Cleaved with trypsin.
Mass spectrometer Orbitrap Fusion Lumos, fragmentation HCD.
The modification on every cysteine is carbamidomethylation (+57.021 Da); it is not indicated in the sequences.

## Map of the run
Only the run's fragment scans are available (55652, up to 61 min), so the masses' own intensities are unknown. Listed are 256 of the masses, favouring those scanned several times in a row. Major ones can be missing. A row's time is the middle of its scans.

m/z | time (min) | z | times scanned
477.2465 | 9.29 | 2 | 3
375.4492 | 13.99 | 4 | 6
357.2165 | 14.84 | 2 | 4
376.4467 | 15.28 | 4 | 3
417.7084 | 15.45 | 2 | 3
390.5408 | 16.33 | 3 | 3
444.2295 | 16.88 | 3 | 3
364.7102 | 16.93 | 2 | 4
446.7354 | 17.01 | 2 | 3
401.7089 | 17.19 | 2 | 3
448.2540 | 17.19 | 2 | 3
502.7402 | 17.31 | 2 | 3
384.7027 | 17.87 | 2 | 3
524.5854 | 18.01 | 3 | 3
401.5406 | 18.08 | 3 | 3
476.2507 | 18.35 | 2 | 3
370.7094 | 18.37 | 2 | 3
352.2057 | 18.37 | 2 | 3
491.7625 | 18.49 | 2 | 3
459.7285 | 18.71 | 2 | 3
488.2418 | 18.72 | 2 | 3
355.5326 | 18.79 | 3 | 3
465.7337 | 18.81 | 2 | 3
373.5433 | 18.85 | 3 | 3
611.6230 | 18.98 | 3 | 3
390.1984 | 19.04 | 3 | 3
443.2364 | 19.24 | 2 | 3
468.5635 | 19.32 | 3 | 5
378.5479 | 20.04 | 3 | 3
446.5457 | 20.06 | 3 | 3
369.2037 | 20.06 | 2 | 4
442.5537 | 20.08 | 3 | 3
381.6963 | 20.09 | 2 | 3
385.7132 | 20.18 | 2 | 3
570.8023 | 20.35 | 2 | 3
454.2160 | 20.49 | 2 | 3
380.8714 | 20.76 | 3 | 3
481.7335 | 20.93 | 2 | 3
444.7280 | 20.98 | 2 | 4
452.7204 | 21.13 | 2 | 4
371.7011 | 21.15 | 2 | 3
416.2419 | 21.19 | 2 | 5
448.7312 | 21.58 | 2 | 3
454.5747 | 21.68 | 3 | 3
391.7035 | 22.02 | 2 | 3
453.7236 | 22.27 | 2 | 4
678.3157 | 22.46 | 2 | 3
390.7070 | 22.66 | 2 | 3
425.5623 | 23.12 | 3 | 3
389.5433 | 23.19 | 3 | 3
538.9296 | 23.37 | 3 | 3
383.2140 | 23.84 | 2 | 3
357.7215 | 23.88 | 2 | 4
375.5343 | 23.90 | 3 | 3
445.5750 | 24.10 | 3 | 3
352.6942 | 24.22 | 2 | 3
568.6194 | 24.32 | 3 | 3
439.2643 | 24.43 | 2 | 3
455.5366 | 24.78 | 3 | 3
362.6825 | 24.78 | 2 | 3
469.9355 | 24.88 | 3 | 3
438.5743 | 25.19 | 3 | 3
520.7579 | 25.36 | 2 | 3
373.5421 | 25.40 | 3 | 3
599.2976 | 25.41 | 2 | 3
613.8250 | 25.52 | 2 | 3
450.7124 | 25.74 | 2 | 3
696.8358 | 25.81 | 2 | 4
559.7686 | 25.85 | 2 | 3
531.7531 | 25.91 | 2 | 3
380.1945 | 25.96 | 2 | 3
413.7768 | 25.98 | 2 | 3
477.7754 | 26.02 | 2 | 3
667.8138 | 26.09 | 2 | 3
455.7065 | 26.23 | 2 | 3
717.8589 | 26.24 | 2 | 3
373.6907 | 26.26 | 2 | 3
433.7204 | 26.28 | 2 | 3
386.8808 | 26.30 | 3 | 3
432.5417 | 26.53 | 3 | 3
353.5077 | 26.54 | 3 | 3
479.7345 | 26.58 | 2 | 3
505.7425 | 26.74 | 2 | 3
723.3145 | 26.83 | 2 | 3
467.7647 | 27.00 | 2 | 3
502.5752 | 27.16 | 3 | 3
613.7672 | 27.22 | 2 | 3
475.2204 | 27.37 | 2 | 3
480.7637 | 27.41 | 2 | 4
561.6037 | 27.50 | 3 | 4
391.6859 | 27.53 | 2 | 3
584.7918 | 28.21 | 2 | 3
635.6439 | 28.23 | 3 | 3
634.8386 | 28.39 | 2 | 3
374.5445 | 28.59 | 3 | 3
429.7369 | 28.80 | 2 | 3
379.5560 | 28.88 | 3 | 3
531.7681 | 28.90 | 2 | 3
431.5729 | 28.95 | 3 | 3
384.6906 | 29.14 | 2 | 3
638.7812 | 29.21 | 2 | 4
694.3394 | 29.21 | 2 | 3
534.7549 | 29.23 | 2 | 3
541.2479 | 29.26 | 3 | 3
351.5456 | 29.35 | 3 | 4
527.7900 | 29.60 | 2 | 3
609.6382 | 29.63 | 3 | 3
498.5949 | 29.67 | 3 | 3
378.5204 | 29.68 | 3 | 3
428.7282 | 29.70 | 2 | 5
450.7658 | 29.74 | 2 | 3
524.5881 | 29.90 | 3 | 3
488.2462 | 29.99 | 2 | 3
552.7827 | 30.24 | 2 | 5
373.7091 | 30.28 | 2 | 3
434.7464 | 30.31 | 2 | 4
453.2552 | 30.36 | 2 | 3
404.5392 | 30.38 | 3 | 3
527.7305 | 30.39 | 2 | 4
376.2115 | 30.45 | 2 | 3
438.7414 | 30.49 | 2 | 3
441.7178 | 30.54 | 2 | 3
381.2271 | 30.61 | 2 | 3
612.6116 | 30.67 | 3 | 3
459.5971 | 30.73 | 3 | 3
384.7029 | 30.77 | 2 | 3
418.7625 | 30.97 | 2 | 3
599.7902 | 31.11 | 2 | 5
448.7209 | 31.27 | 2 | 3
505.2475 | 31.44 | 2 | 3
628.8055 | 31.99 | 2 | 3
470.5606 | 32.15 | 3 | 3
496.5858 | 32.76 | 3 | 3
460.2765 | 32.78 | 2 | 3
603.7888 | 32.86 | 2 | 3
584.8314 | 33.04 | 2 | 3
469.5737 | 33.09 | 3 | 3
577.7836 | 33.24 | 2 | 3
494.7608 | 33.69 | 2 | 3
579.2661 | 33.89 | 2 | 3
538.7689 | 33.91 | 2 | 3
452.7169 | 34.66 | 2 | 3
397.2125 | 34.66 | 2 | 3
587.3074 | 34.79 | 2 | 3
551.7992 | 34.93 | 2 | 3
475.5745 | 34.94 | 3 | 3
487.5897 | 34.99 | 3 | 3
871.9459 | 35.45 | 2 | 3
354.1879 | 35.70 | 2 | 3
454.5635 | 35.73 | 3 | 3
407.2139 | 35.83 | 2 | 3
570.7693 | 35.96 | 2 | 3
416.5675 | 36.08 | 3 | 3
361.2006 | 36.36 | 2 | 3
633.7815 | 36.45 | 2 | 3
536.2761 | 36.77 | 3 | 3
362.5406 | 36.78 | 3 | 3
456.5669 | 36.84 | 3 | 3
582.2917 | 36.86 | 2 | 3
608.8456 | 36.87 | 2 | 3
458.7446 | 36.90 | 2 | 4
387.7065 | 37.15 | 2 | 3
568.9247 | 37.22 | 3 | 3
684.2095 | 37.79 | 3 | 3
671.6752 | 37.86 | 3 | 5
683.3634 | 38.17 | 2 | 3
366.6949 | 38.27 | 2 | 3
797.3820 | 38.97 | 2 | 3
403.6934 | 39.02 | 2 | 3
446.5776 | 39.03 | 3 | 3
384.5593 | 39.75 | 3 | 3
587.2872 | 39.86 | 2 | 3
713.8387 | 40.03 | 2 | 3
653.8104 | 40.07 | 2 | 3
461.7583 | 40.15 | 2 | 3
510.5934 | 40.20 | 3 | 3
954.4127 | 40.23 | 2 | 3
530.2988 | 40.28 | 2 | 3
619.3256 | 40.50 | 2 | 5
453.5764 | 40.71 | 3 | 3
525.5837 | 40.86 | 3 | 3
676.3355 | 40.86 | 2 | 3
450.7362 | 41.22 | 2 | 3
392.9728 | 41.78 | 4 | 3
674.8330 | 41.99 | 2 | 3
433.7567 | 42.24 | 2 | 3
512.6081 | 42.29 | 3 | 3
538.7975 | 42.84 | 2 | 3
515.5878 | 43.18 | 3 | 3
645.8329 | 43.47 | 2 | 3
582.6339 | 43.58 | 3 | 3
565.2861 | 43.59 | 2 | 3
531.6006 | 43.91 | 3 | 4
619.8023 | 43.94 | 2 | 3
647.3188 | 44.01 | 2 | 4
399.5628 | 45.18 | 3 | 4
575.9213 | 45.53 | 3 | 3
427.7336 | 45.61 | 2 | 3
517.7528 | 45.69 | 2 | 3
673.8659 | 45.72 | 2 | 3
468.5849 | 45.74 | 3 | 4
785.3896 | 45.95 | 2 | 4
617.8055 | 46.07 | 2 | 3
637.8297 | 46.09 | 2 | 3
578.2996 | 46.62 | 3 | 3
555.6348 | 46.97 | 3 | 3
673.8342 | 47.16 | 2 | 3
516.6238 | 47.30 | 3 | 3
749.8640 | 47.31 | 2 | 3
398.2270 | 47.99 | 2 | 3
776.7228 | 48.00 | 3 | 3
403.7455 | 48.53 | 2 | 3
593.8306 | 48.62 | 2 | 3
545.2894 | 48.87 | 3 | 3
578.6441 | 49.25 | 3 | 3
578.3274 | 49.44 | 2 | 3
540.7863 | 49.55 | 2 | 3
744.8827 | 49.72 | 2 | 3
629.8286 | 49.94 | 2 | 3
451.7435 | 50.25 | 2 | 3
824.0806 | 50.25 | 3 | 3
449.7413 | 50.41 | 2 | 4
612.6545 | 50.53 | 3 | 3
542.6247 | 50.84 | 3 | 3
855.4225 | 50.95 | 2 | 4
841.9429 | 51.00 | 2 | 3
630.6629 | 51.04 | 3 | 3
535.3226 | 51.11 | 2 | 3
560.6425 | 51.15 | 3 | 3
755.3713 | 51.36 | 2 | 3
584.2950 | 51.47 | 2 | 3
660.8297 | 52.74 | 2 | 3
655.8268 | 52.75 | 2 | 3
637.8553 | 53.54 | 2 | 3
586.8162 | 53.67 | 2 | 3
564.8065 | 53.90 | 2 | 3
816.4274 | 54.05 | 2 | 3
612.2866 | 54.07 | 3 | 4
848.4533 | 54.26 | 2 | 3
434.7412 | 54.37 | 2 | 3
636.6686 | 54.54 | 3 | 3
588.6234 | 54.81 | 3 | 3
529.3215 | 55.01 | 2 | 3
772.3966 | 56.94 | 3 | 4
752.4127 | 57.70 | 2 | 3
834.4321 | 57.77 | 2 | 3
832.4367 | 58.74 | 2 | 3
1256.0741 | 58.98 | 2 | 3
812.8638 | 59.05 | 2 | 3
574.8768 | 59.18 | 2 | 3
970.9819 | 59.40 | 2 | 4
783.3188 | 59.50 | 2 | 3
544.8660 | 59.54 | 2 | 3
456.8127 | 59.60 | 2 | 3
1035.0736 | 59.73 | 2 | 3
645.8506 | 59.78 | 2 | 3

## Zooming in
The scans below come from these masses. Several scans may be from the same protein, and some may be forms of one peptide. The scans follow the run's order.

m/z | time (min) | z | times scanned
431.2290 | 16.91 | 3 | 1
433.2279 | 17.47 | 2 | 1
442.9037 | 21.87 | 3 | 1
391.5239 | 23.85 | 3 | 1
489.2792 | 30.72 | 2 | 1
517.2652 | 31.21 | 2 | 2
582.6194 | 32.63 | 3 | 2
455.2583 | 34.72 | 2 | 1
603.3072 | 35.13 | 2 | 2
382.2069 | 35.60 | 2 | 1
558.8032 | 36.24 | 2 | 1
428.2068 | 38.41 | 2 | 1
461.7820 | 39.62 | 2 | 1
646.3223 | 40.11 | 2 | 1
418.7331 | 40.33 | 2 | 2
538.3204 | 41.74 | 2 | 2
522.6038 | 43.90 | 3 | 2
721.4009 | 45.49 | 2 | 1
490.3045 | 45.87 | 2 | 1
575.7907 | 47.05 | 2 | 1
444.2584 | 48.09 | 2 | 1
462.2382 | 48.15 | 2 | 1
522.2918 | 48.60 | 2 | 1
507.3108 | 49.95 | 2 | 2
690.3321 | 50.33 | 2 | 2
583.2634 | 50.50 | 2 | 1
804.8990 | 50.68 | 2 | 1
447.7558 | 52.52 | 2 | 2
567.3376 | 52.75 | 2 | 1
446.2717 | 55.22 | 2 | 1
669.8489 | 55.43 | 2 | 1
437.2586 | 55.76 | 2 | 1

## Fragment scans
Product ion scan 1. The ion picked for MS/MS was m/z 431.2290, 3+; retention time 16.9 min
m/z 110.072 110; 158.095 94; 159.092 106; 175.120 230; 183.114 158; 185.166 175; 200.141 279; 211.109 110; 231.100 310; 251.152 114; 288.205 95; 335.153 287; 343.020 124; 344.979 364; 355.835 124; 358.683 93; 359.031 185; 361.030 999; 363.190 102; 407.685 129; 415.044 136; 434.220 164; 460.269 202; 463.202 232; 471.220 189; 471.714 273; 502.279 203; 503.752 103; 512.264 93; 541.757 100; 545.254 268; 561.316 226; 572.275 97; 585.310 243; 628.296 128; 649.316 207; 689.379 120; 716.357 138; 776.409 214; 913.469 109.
Possible peptides:
1. LHQHSGATWVR 99%
Fragment ions:
imm(H): 110.072
y1-NH3: 158.095
imm(W): 159.092
y1: 175.120
b2: 251.152
y3: 460.269
y9-H2O 2+: 512.264
y4: 561.316
y6: 689.379
y7: 776.409
y8: 913.469

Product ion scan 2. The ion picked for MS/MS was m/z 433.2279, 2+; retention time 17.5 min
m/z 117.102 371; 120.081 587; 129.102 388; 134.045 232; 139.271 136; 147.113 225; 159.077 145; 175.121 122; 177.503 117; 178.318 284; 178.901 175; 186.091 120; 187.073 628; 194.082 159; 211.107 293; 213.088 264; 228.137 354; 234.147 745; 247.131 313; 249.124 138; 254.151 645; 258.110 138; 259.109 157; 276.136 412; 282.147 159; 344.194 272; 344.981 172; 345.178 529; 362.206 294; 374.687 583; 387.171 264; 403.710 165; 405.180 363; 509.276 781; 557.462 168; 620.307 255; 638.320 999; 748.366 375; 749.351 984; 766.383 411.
Possible peptides:
1. VQEFQSK 99%
Fragment ions:
imm(F): 120.081
y1-H2O: 129.102
y1: 147.113
b2-NH3: 211.107
b2: 228.137
y2: 234.147
int. QE: 258.110
int. FQ: 276.136
y3-H2O: 344.194
y3-NH3: 345.178
y3: 362.206
y6-H2O 2+: 374.687
int. QEF-H2O: 387.171
int. QEF: 405.180
y4: 509.276
y5-H2O: 620.307
y5: 638.320
y6-H2O: 748.366
y6-NH3: 749.351
y6: 766.383

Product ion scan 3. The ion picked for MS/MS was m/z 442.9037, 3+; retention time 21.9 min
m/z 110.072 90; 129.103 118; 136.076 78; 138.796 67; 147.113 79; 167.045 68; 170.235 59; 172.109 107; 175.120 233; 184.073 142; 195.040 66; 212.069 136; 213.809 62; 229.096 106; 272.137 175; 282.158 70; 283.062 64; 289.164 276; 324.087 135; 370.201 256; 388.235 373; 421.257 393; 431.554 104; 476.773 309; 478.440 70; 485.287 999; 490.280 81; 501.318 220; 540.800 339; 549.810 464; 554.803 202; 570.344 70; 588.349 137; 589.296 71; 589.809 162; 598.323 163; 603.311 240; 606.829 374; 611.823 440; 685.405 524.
Possible peptides:
1. NNEQRPSLVNR 99%
Fragment ions:
y1: 175.120
b2-NH3: 212.069
b2: 229.096
y2-NH3: 272.137
y2: 289.164
y3: 388.235
y7 2+: 421.257
y8-NH3 2+: 476.773
y8 2+: 485.287
y4: 501.318
y9-H2O 2+: 540.800
y9 2+: 549.810
y5-H2O: 570.344
y5: 588.349
y10-NH3 2+: 598.323
y10 2+: 606.829
y6: 685.405

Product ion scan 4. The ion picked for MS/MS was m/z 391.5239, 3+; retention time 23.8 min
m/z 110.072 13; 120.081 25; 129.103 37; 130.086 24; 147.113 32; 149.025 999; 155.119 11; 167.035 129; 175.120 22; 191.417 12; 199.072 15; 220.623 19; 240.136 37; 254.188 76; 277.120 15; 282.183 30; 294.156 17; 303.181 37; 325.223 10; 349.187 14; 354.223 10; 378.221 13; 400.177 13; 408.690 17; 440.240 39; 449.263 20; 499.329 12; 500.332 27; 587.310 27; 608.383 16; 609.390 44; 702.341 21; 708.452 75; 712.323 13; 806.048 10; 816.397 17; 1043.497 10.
Possible peptides:
1. NEINDFHQR 90%
Fragment ions:
imm(H): 110.072
imm(F): 120.081
y1: 175.120
y3 2+: 220.623
y4 2+: 294.156
y2: 303.181
y6-NH3 2+: 400.177
y6 2+: 408.690
y3: 440.240
y4: 587.310
y5: 702.341

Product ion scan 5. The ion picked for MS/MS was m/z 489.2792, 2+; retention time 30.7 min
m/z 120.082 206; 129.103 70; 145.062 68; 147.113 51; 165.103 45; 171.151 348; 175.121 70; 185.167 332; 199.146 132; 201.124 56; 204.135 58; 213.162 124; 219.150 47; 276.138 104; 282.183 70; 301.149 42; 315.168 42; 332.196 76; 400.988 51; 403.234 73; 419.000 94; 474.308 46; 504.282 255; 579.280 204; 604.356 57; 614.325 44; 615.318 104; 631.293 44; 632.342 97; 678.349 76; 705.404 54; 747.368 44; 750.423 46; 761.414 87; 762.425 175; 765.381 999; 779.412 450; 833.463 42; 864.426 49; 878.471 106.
Possible peptides:
1. VVFQTAQGK 99%
Fragment ions:
imm(F): 120.082
y1-H2O: 129.103
y1: 147.113
a2: 171.151
b2: 199.146
y2: 204.135
y3-NH3: 315.168
y3: 332.196
y4: 403.234
y5: 504.282
y6-H2O: 614.325
y6-NH3: 615.318
y6: 632.342
y7: 779.412

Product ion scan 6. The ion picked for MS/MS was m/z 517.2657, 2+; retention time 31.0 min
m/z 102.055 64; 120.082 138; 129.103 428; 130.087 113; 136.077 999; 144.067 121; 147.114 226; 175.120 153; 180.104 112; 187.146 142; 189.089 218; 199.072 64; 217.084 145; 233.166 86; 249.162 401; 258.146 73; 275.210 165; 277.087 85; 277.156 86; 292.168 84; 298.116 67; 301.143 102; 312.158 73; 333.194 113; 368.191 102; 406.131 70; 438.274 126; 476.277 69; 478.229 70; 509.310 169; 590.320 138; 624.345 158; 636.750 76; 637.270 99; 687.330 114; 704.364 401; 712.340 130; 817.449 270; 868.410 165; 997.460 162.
Possible peptides:
1. DTLNNSIEK 99%
Fragment ions:
imm(E): 102.055
y1-H2O: 129.103
y1-NH3: 130.087
y1: 147.114
a2: 189.089
b2-H2O: 199.072
b2: 217.084
y2-H2O: 258.146
b3-H2O: 312.158
y4: 476.277
y5: 590.320
y6: 704.364
y7: 817.449
Probable co-eluting peptide: YLM(+15.99)EEDEDAYKK/3 at m/z 517.23, with y2 275.210, b2 277.156, y3 438.274, y4 509.310, y5 624.345, y7 868.410, y8 997.460

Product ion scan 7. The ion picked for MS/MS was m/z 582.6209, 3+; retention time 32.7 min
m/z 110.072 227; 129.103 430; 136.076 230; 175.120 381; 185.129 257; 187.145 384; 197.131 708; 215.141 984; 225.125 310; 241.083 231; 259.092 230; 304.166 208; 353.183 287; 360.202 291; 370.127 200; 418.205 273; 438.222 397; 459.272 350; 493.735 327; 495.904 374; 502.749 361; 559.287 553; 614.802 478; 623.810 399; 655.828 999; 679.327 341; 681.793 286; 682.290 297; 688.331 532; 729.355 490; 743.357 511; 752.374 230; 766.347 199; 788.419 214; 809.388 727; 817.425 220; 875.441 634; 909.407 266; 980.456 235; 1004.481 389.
Possible peptides:
1. ELQEELESNQKNER 99%
Fragment ions:
y1: 175.120
a2: 215.141
b2-H2O: 225.125
int. EE-H2O: 241.083
int. EE: 259.092
y2: 304.166
b3-H2O: 353.183
y3: 418.205
y7 2+: 438.222
y8-H2O 2+: 493.735
y8 2+: 502.749
y9 2+: 559.287
y10-H2O 2+: 614.802
y10 2+: 623.810
b11-H2O 2+: 655.828
y11-H2O 2+: 679.327
y11 2+: 688.331
y12-H2O 2+: 743.357
y7: 875.441
y8: 1004.481

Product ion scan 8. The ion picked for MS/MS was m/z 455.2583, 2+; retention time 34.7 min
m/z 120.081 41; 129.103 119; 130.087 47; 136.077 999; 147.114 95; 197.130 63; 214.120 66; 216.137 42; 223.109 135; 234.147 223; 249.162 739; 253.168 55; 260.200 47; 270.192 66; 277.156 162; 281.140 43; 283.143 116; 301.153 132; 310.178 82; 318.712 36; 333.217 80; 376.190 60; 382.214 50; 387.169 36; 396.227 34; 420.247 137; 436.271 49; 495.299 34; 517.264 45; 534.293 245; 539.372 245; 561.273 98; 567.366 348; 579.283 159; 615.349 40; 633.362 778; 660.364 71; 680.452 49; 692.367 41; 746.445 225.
Possible peptides:
1. YLVNSVSK 99%
Fragment ions:
y1-H2O: 129.103
y1-NH3: 130.087
imm(Y): 136.077
y1: 147.114
int. VN: 214.120
y2-H2O: 216.137
y2: 234.147
a2: 249.162
b2: 277.156
int. VNS-H2O: 283.143
int. VNS: 301.153
y3: 333.217
y4: 420.247
y5-NH3: 517.264
y5: 534.293
y6-H2O: 615.349
y6: 633.362
y7: 746.445

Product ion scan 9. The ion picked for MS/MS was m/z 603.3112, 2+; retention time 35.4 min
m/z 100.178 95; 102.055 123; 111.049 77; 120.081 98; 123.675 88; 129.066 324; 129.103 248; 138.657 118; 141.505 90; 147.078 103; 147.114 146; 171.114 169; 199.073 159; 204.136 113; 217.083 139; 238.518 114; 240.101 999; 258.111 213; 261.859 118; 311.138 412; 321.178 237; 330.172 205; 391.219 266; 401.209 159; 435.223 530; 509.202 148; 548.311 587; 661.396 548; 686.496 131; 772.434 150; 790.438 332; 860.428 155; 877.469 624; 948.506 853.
Possible peptides:
1. EQASEIINSSK 99%
Fragment ions:
a1: 102.055
y1-H2O: 129.103
y1: 147.114
int. SE-H2O: 199.073
int. SE: 217.083
b2-H2O: 240.101
b2: 258.111
b3-H2O: 311.138
y3: 321.178
int. ASEI: 401.209
y4: 435.223
y5: 548.311
y6: 661.396
y7-H2O: 772.434
y7: 790.438
y8: 877.469
y9: 948.506

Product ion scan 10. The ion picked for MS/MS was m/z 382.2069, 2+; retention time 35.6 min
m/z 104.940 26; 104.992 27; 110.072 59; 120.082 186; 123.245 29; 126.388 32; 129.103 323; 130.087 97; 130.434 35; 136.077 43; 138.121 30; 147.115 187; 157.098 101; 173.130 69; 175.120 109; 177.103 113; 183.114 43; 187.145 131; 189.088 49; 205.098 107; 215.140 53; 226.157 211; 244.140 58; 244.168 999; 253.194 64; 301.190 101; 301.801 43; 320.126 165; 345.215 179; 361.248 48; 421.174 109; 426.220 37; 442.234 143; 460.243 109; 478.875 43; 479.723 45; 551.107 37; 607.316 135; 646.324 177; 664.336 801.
Possible peptides:
1. VGFDTPK 99%
Fragment ions:
imm(F): 120.082
a2: 129.103
y1-NH3: 130.087
y1: 147.115
b2: 157.098
int. GF-CO: 177.103
int. GF: 205.098
y2-H2O: 226.157
y2: 244.168
int. GFD: 320.126
y3: 345.215
int. GFDT: 421.174
y4-H2O: 442.234
y4: 460.243
y5: 607.316
y6-H2O: 646.324
y6: 664.336

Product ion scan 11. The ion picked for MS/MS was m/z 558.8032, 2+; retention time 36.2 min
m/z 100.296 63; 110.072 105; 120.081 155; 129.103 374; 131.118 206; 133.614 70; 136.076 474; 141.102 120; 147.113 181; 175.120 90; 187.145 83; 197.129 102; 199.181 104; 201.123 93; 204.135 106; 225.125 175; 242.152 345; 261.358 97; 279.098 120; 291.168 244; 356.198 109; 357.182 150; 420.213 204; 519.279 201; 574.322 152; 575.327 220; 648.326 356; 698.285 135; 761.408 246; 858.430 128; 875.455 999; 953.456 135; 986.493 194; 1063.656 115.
Possible peptides:
1. IQNIQ(+0.98)VESGK 99%
Fragment ions:
y1-H2O: 129.103
y1: 147.113
y2: 204.135
b2-NH3: 225.125
b2: 242.152
y3: 291.168
b3: 356.198
int. NIQ(+0.98): 357.182
y4: 420.213
y5: 519.279
y6: 648.326
y7: 761.408
y8-NH3: 858.430
y8: 875.455
b9-NH3: 953.456
y9-NH3: 986.493

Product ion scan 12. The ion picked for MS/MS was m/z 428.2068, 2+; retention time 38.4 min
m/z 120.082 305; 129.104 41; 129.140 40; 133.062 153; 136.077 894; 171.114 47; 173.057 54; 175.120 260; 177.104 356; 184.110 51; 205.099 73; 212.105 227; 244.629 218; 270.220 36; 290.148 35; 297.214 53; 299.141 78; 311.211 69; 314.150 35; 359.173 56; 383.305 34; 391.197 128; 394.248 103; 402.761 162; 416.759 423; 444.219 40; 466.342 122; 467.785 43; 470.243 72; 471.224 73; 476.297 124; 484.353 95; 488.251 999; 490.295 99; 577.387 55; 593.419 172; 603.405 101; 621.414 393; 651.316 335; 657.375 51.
Possible peptides:
1. GFYPTDR 90%
Fragment ions:
imm(F): 120.082
imm(Y): 136.077
y1: 175.120
a2: 177.104
b2: 205.099
y4 2+: 244.629
y2: 290.148
y3: 391.197
y4-H2O: 470.243
y4-NH3: 471.224
y4: 488.251
y5: 651.316

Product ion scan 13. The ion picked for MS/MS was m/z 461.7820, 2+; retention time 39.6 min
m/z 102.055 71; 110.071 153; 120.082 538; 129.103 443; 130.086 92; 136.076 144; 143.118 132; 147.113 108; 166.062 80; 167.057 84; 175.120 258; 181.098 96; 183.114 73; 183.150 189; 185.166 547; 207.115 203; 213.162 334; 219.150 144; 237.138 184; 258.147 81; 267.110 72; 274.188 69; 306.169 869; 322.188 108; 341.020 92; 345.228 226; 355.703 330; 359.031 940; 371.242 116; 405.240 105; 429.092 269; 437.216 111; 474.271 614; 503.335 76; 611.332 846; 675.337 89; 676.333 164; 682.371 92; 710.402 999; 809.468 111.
Possible peptides:
1. LVVHEAVR 99%
Fragment ions:
imm(E): 102.055
imm(H): 110.071
y1: 175.120
a2: 185.166
b2: 213.162
int. VH: 237.138
int. HE: 267.110
y2: 274.188
y5 2+: 306.169
y3: 345.228
y6 2+: 355.703
y7 2+: 405.240
int. VHEA: 437.216
y4: 474.271
y5: 611.332
y6: 710.402
y7: 809.468

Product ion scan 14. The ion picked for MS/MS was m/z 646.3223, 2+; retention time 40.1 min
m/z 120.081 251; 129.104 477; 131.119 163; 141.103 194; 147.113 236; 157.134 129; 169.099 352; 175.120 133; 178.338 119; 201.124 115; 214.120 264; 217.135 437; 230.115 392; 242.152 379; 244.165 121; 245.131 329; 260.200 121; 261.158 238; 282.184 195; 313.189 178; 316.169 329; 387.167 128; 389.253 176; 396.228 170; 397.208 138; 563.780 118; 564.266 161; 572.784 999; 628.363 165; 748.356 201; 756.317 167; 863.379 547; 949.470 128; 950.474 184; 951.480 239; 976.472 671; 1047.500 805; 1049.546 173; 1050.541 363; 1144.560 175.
Possible peptides:
1. FPALDDEDKNK 90%
Fragment ions:
imm(F): 120.081
y1-H2O: 129.104
int. PA-CO: 141.103
y1: 147.113
int. PA: 169.099
a2: 217.135
b2: 245.131
y2: 261.158
int. PAL: 282.184
b3: 316.169
y3: 389.253
int. PALD: 397.208
y10-H2O 2+: 563.780
y10-NH3 2+: 564.266
y10 2+: 572.784
y6: 748.356
y7: 863.379
y8: 976.472
y9: 1047.500
y10: 1144.560

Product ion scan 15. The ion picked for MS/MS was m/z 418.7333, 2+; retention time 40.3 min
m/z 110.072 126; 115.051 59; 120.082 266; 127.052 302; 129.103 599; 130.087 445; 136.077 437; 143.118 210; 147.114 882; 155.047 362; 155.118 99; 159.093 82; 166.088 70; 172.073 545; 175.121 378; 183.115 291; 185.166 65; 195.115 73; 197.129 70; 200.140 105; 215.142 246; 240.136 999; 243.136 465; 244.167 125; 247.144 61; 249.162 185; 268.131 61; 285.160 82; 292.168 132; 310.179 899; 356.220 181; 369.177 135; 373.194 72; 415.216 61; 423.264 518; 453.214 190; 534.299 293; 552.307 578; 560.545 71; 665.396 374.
Possible peptides:
1. GNIELYK 99%
Fragment ions:
y1-H2O: 129.103
y1-NH3: 130.087
imm(Y): 136.077
y1: 147.114
b2-NH3: 155.047
b2: 172.073
int. IE-CO: 215.142
int. IE: 243.136
b3-NH3: 268.131
b3: 285.160
y2-H2O: 292.168
y2: 310.179
int. IEL: 356.220
y3: 423.264
y4-H2O: 534.299
y4: 552.307
y5: 665.396

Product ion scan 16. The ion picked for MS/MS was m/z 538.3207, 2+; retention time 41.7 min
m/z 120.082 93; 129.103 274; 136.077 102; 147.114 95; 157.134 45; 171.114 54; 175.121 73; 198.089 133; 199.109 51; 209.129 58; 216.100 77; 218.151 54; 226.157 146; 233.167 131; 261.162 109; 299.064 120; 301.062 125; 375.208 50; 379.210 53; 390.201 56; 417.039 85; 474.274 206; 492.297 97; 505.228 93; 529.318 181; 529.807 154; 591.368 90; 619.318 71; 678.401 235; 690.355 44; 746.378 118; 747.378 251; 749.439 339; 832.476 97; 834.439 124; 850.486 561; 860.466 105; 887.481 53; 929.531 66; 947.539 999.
Possible peptides:
1. KPTASVIFGR 99%
Fragment ions:
imm(F): 120.082
int. PT-CO: 171.114
y1: 175.121
int. PT: 199.109
b2-NH3: 209.129
b2: 226.157
int. IF-CO: 233.167
int. IF: 261.162
y3: 379.210
y9 2+: 474.274
y4: 492.297
p-H2O 2+: 529.318
p-NH3 2+: 529.807
y5: 591.368
y6: 678.401
y7: 749.439
y8-H2O: 832.476
y8: 850.486
y9-H2O: 929.531
y9: 947.539

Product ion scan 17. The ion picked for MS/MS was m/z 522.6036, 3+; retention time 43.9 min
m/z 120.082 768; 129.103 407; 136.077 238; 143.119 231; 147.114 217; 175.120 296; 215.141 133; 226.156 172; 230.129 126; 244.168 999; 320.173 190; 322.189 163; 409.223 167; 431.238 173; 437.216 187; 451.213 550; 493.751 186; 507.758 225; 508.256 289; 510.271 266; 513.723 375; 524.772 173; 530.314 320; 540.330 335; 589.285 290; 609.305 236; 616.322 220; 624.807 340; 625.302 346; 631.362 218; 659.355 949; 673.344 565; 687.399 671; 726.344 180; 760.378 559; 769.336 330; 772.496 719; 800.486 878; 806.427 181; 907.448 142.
Possible peptides:
1. RYPLEFSGGQQQR 99%
Fragment ions:
imm(F): 120.082
imm(Y): 136.077
y1: 175.120
b2: 320.173
y3: 431.238
b4: 530.314
y5: 616.322
a5: 631.362
b5: 659.355
y6: 673.344
y7: 760.378
b6: 806.427
y8: 907.448

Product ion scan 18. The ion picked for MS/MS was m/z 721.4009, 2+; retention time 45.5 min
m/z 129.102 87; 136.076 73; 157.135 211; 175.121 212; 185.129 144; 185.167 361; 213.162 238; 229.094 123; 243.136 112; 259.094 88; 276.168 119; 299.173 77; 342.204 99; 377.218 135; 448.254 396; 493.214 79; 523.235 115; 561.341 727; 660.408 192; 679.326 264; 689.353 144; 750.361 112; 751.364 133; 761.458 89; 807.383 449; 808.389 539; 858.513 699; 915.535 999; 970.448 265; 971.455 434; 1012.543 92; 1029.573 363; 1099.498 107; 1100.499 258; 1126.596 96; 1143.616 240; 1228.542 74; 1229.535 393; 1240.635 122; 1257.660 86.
Possible peptides:
1. ALNNNGPTVIATTR 99%
Fragment ions:
a2: 157.135
y1: 175.121
b2: 185.129
int. VI-CO: 185.167
int. VI: 213.162
int. NN: 229.094
y2: 276.168
b3: 299.173
y3: 377.218
y4: 448.254
y5: 561.341
y6: 660.408
y7: 761.458
y8: 858.513
y9: 915.535
y10-NH3: 1012.543
y10: 1029.573
y11-NH3: 1126.596
y11: 1143.616
y12-NH3: 1240.635
y12: 1257.660

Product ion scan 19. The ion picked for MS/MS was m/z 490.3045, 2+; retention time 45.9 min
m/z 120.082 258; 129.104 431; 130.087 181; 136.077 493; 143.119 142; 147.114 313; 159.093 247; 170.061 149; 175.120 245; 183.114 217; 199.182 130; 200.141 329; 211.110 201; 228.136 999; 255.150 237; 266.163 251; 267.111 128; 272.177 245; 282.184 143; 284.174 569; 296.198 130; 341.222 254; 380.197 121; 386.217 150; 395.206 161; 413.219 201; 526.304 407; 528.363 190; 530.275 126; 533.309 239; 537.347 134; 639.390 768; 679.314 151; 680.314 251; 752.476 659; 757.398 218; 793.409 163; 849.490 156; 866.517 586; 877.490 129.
Possible peptides:
1. INILLEHK 99%
Fragment ions:
y1-H2O: 129.104
y1-NH3: 130.087
y1: 147.114
a2: 200.141
b2-NH3: 211.110
b2: 228.136
y2-H2O: 266.163
int. EH: 267.111
y2: 284.174
b3: 341.222
int. LEH: 380.197
y3-H2O: 395.206
y3: 413.219
y4: 526.304
y5: 639.390
y6: 752.476
y7-NH3: 849.490
y7: 866.517

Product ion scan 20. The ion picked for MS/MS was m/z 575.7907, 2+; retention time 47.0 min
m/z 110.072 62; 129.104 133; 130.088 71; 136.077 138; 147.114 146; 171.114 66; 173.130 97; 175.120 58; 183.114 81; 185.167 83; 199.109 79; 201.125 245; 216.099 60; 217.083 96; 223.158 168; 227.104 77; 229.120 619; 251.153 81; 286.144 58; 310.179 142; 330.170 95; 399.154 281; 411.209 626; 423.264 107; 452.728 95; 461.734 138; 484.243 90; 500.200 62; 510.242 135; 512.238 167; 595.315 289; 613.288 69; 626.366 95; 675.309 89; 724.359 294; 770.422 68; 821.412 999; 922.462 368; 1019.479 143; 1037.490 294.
Possible peptides:
1. IDTPEGDIYK 99%
Fragment ions:
y1-H2O: 129.104
y1-NH3: 130.088
imm(Y): 136.077
y1: 147.114
int. TP-CO: 171.114
int. TP: 199.109
a2: 201.125
int. DT: 217.083
int. PE: 227.104
b2: 229.120
int. GDI: 286.144
y2: 310.179
b3: 330.170
int. PEGD: 399.154
y7 2+: 411.209
y3: 423.264
y8-H2O 2+: 452.728
y8 2+: 461.734
y9-H2O 2+: 510.242
int. PEGDI: 512.238
y5: 595.315
b6: 613.288
int. PEGDIY: 675.309
y6: 724.359
y7: 821.412
y8: 922.462
y9-H2O: 1019.479
y9: 1037.490

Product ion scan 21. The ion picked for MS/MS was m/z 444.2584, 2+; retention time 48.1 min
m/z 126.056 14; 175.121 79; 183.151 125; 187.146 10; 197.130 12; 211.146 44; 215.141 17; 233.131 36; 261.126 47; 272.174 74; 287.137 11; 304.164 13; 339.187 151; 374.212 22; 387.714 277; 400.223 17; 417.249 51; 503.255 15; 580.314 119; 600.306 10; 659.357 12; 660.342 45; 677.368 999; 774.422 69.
Possible peptides:
1. LPPYLER 99%
Fragment ions:
y1: 175.121
a2: 183.151
b2: 211.146
int. PY-CO: 233.131
int. PY: 261.126
y2-NH3: 287.137
y2: 304.164
y5 2+: 339.187
int. PYL: 374.212
y6 2+: 387.714
y3-NH3: 400.223
y3: 417.249
int. PYLE: 503.255
y4: 580.314
int. PPYLE: 600.306
y5-H2O: 659.357
y5-NH3: 660.342
y5: 677.368
y6: 774.422

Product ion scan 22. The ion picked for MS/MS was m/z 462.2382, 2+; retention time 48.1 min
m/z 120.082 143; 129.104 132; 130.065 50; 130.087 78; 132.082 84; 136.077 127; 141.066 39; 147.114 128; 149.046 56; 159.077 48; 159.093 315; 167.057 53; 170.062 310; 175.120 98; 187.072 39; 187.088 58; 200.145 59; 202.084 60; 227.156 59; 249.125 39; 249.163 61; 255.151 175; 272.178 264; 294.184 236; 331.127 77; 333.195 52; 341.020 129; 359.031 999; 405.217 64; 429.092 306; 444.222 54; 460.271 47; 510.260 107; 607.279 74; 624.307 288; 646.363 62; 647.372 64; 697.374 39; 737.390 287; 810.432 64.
Possible peptides:
1. WINSEFK 99%
Fragment ions:
imm(F): 120.082
y1-H2O: 129.104
y1-NH3: 130.087
y1: 147.114
imm(W): 159.093
a2: 272.178
y2: 294.184
int. NSE: 331.127
y3-H2O: 405.217
y4: 510.260
y5-NH3: 607.279
y5: 624.307
y6: 737.390

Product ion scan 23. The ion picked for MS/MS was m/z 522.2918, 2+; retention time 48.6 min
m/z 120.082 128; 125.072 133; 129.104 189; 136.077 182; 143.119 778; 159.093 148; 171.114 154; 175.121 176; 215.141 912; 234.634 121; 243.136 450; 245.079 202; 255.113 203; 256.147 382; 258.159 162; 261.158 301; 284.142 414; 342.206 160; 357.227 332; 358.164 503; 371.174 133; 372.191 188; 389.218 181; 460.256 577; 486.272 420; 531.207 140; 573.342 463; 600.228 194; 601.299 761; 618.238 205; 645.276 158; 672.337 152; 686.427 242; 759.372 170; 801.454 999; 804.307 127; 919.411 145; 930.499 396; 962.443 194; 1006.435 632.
Possible peptides:
1. LEDLLAQNK 90%
Fragment ions:
y1-H2O: 129.104
a2: 215.141
b2: 243.136
int. ED: 245.079
y2: 261.158
int. DLL: 342.206
b3: 358.164
y3-NH3: 372.191
y3: 389.218
y4: 460.256
y5: 573.342
y6: 686.427
y7: 801.454
y8: 930.499

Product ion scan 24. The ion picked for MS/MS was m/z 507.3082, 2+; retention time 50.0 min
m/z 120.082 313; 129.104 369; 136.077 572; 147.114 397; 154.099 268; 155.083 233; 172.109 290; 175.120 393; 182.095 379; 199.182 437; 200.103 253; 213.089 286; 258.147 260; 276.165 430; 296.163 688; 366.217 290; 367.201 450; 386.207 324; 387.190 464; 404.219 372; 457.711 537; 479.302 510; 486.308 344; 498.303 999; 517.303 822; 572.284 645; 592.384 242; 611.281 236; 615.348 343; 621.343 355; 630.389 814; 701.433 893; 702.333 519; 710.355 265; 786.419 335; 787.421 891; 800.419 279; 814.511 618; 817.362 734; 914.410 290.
Possible peptides:
1. QALALIQEK 99%
Fragment ions:
y1-H2O: 129.104
y1: 147.114
a2: 172.109
b2-H2O: 182.095
b2: 200.103
y2-H2O: 258.147
b3-NH3: 296.163
b4-H2O: 366.217
b4-NH3: 367.201
y3-H2O: 386.207
y3-NH3: 387.190
y3: 404.219
b5-H2O: 479.302
p-H2O 2+: 498.303
y4: 517.303
b6-H2O: 592.384
y5: 630.389
y6: 701.433
y7: 814.511

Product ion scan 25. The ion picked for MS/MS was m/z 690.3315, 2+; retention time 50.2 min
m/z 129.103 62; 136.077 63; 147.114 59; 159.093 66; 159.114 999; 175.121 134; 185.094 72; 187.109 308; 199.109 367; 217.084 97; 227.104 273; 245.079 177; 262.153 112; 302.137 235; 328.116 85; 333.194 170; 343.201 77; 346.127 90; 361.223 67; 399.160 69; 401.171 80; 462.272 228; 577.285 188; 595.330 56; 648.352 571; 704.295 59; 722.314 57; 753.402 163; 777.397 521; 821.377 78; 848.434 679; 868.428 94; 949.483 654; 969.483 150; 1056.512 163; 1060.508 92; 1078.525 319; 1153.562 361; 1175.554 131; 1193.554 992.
Possible peptides:
1. SVDETAQ(+0.98)WTVSR 99%
Fragment ions:
imm(W): 159.093
a2: 159.114
y1: 175.121
b2: 187.109
int. DE-CO: 217.084
int. DE: 245.079
y2: 262.153
b3: 302.137
int. DET-H2O: 328.116
int. DET: 346.127
y3: 361.223
y4: 462.272
y5: 648.352
y6: 777.397
y7: 848.434
y8: 949.483
y9-H2O: 1060.508
y9: 1078.525
y10: 1193.554

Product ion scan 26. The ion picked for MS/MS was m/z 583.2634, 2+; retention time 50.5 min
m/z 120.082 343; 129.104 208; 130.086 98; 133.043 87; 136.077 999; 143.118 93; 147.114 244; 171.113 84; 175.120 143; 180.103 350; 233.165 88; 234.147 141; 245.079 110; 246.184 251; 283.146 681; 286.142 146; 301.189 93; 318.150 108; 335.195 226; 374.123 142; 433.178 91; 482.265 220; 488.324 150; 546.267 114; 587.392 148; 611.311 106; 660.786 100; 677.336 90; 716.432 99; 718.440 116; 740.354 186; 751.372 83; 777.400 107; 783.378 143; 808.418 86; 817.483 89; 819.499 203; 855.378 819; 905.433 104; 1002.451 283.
Possible peptides:
1. YFDEEFTSK 99%
Fragment ions:
imm(F): 120.082
y1-H2O: 129.104
y1-NH3: 130.086
imm(Y): 136.077
y1: 147.114
y2: 234.147
int. DE: 245.079
a2: 283.146
y3: 335.195
int. DEE: 374.123
y4: 482.265
y5: 611.311
y6: 740.354
y7: 855.378
y8: 1002.451

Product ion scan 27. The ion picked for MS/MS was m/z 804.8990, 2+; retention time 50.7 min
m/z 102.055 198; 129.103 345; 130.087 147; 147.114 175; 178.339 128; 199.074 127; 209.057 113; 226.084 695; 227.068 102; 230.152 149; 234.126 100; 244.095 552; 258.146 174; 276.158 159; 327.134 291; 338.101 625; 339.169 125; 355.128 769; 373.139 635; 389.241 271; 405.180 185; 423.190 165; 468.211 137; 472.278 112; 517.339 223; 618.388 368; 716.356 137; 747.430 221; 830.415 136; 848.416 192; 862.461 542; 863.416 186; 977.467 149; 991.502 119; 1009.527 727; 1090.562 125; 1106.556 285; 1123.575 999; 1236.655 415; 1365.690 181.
Possible peptides:
1. ENELNFDETKLEK 99%
Fragment ions:
a1: 102.055
y1-H2O: 129.103
y1-NH3: 130.087
y1: 147.114
b2-H2O: 226.084
b2-NH3: 227.068
int. TK: 230.152
b2: 244.095
y2-H2O: 258.146
y2: 276.158
b3-H2O: 355.128
b3: 373.139
y3: 389.241
b4-H2O: 468.211
int. ETKL: 472.278
y4: 517.339
y5: 618.388
y6: 747.430
y7: 862.461
y8: 1009.527
y9-NH3: 1106.556
y9: 1123.575
y10: 1236.655
y11: 1365.690

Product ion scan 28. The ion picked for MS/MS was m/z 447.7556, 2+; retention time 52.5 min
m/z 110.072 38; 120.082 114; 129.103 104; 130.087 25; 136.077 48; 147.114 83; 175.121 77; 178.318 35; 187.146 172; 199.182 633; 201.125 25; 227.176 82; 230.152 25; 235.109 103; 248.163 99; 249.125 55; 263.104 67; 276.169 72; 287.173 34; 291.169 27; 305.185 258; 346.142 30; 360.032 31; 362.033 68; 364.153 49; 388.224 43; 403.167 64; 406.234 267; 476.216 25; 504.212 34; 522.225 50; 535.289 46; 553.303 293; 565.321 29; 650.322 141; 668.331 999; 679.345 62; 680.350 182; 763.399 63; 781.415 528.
Possible peptides:
1. LLDFTGTK 99%
Fragment ions:
imm(F): 120.082
y1-H2O: 129.103
y1-NH3: 130.087
y1: 147.114
a2: 199.182
b2: 227.176
y2-H2O: 230.152
int. DF-CO: 235.109
y2: 248.163
int. FT: 249.125
int. DF: 263.104
y3-H2O: 287.173
y3: 305.185
int. DFT-H2O: 346.142
int. DFT: 364.153
y4-H2O: 388.224
y4: 406.234
y5-H2O: 535.289
y5: 553.303
y6-H2O: 650.322
y6: 668.331
y7-H2O: 763.399
y7: 781.415

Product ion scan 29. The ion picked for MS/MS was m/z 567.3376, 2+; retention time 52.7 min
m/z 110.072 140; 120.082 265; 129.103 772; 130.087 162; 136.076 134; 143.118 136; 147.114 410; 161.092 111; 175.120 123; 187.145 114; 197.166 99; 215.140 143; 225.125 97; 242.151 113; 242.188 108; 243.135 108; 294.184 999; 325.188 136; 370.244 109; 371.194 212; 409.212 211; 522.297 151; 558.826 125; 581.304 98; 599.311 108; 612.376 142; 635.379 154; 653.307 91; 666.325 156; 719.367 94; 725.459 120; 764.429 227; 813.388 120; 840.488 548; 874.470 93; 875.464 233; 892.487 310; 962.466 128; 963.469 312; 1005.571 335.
Possible peptides:
1. KLQEIIDFK 99%
Fragment ions:
imm(F): 120.082
y1-H2O: 129.103
y1-NH3: 130.087
y1: 147.114
int. EI-CO: 215.140
int. EI-H2O: 225.125
int. LQ: 242.151
b2: 242.188
int. EI: 243.135
y2: 294.184
b3: 370.244
int. LQE: 371.194
y3: 409.212
y4: 522.297
p-NH3 2+: 558.826
b5: 612.376
y5: 635.379
b6: 725.459
y6: 764.429
b7: 840.488
y7-H2O: 874.470
y7-NH3: 875.464
y7: 892.487
y8: 1005.571

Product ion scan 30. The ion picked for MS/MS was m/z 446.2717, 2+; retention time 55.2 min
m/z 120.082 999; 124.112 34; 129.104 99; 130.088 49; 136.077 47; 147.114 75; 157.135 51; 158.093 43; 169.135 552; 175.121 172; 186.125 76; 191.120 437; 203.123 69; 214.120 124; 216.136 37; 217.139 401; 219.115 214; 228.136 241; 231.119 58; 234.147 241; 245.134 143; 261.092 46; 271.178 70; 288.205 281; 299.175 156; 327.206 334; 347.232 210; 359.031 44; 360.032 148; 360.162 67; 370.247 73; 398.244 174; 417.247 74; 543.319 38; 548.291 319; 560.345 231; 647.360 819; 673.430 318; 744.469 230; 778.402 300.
Possible peptides:
1. FAINVISK 99%
Fragment ions:
imm(F): 120.082
y1-H2O: 129.104
y1-NH3: 130.088
y1: 147.114
a2: 191.120
y2-H2O: 216.136
b2: 219.115
y2: 234.147
int. AIN: 299.175
int. INV: 327.206
y3: 347.232
int. AINV: 398.244
y5-NH3: 543.319
y5: 560.345
y6: 673.430
y7: 744.469

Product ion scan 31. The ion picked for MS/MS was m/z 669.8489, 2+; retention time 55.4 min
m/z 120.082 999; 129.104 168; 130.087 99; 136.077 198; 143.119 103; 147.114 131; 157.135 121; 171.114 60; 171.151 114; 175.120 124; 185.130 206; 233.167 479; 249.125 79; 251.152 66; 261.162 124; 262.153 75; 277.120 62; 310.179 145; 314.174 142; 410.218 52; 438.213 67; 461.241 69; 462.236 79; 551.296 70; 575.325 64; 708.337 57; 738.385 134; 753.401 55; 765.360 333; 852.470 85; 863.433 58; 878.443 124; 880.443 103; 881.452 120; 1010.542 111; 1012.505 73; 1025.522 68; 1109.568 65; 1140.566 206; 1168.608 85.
Possible peptides:
1. LAEFIGGENNFK 90%
Fragment ions:
imm(F): 120.082
y1-H2O: 129.104
y1-NH3: 130.087
int. IG-CO: 143.119
y1: 147.114
a2: 157.135
int. IG: 171.114
b2: 185.130
int. FI-CO: 233.167
int. EF-CO: 249.125
int. FI: 261.162
int. EF: 277.120
b3: 314.174
b4: 461.241
y6: 708.337
y7: 765.360
y8: 878.443
y9: 1025.522

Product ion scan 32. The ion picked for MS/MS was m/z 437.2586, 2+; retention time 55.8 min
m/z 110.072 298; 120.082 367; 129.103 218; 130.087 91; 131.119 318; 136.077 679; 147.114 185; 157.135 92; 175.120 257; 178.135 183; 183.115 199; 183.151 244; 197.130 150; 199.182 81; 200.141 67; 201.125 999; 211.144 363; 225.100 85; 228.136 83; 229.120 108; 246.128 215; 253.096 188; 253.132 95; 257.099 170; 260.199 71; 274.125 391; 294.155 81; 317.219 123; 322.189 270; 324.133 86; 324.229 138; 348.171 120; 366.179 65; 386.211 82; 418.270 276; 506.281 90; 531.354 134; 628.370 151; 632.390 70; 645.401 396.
Possible peptides:
1. DLNLTGLK 99%
Fragment ions:
y1-H2O: 129.103
y1-NH3: 130.087
y1: 147.114
a2: 201.125
b2: 229.120
y2: 260.199
y3: 317.219
y4: 418.270
y5: 531.354
y6-NH3: 628.370
y6: 645.401

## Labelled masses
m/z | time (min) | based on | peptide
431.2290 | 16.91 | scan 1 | LHQHSGATWVR
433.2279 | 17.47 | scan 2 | VQEFQSK
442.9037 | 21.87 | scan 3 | NNEQRPSLVNR
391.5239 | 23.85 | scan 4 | NEINDFHQR
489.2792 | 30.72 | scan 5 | VVFQTAQGK
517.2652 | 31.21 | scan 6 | DTLNNSIEK
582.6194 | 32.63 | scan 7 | ELQEELESNQKNER
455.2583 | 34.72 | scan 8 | YLVNSVSK
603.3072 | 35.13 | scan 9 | EQASEIINSSK
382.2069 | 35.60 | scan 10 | VGFDTPK
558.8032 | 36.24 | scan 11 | IQNIQ(+0.98)VESGK
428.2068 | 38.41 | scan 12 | GFYPTDR
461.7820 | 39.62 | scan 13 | LVVHEAVR
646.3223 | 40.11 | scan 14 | FPALDDEDKNK
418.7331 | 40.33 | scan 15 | GNIELYK
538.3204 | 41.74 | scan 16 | KPTASVIFGR
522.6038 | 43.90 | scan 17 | RYPLEFSGGQQQR
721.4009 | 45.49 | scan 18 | ALNNNGPTVIATTR
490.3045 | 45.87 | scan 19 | INILLEHK
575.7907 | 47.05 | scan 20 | IDTPEGDIYK
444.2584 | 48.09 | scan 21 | LPPYLER
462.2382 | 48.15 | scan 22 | WINSEFK
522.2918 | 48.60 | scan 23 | LEDLLAQNK
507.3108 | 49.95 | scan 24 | QALALIQEK
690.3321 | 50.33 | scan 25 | SVDETAQ(+0.98)WTVSR
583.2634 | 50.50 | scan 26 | YFDEEFTSK
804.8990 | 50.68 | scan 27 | ENELNFDETKLEK
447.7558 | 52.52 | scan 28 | LLDFTGTK
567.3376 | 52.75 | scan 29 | KLQEIIDFK
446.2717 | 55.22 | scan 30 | FAINVISK
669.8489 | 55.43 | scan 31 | LAEFIGGENNFK
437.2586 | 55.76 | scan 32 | DLNLTGLK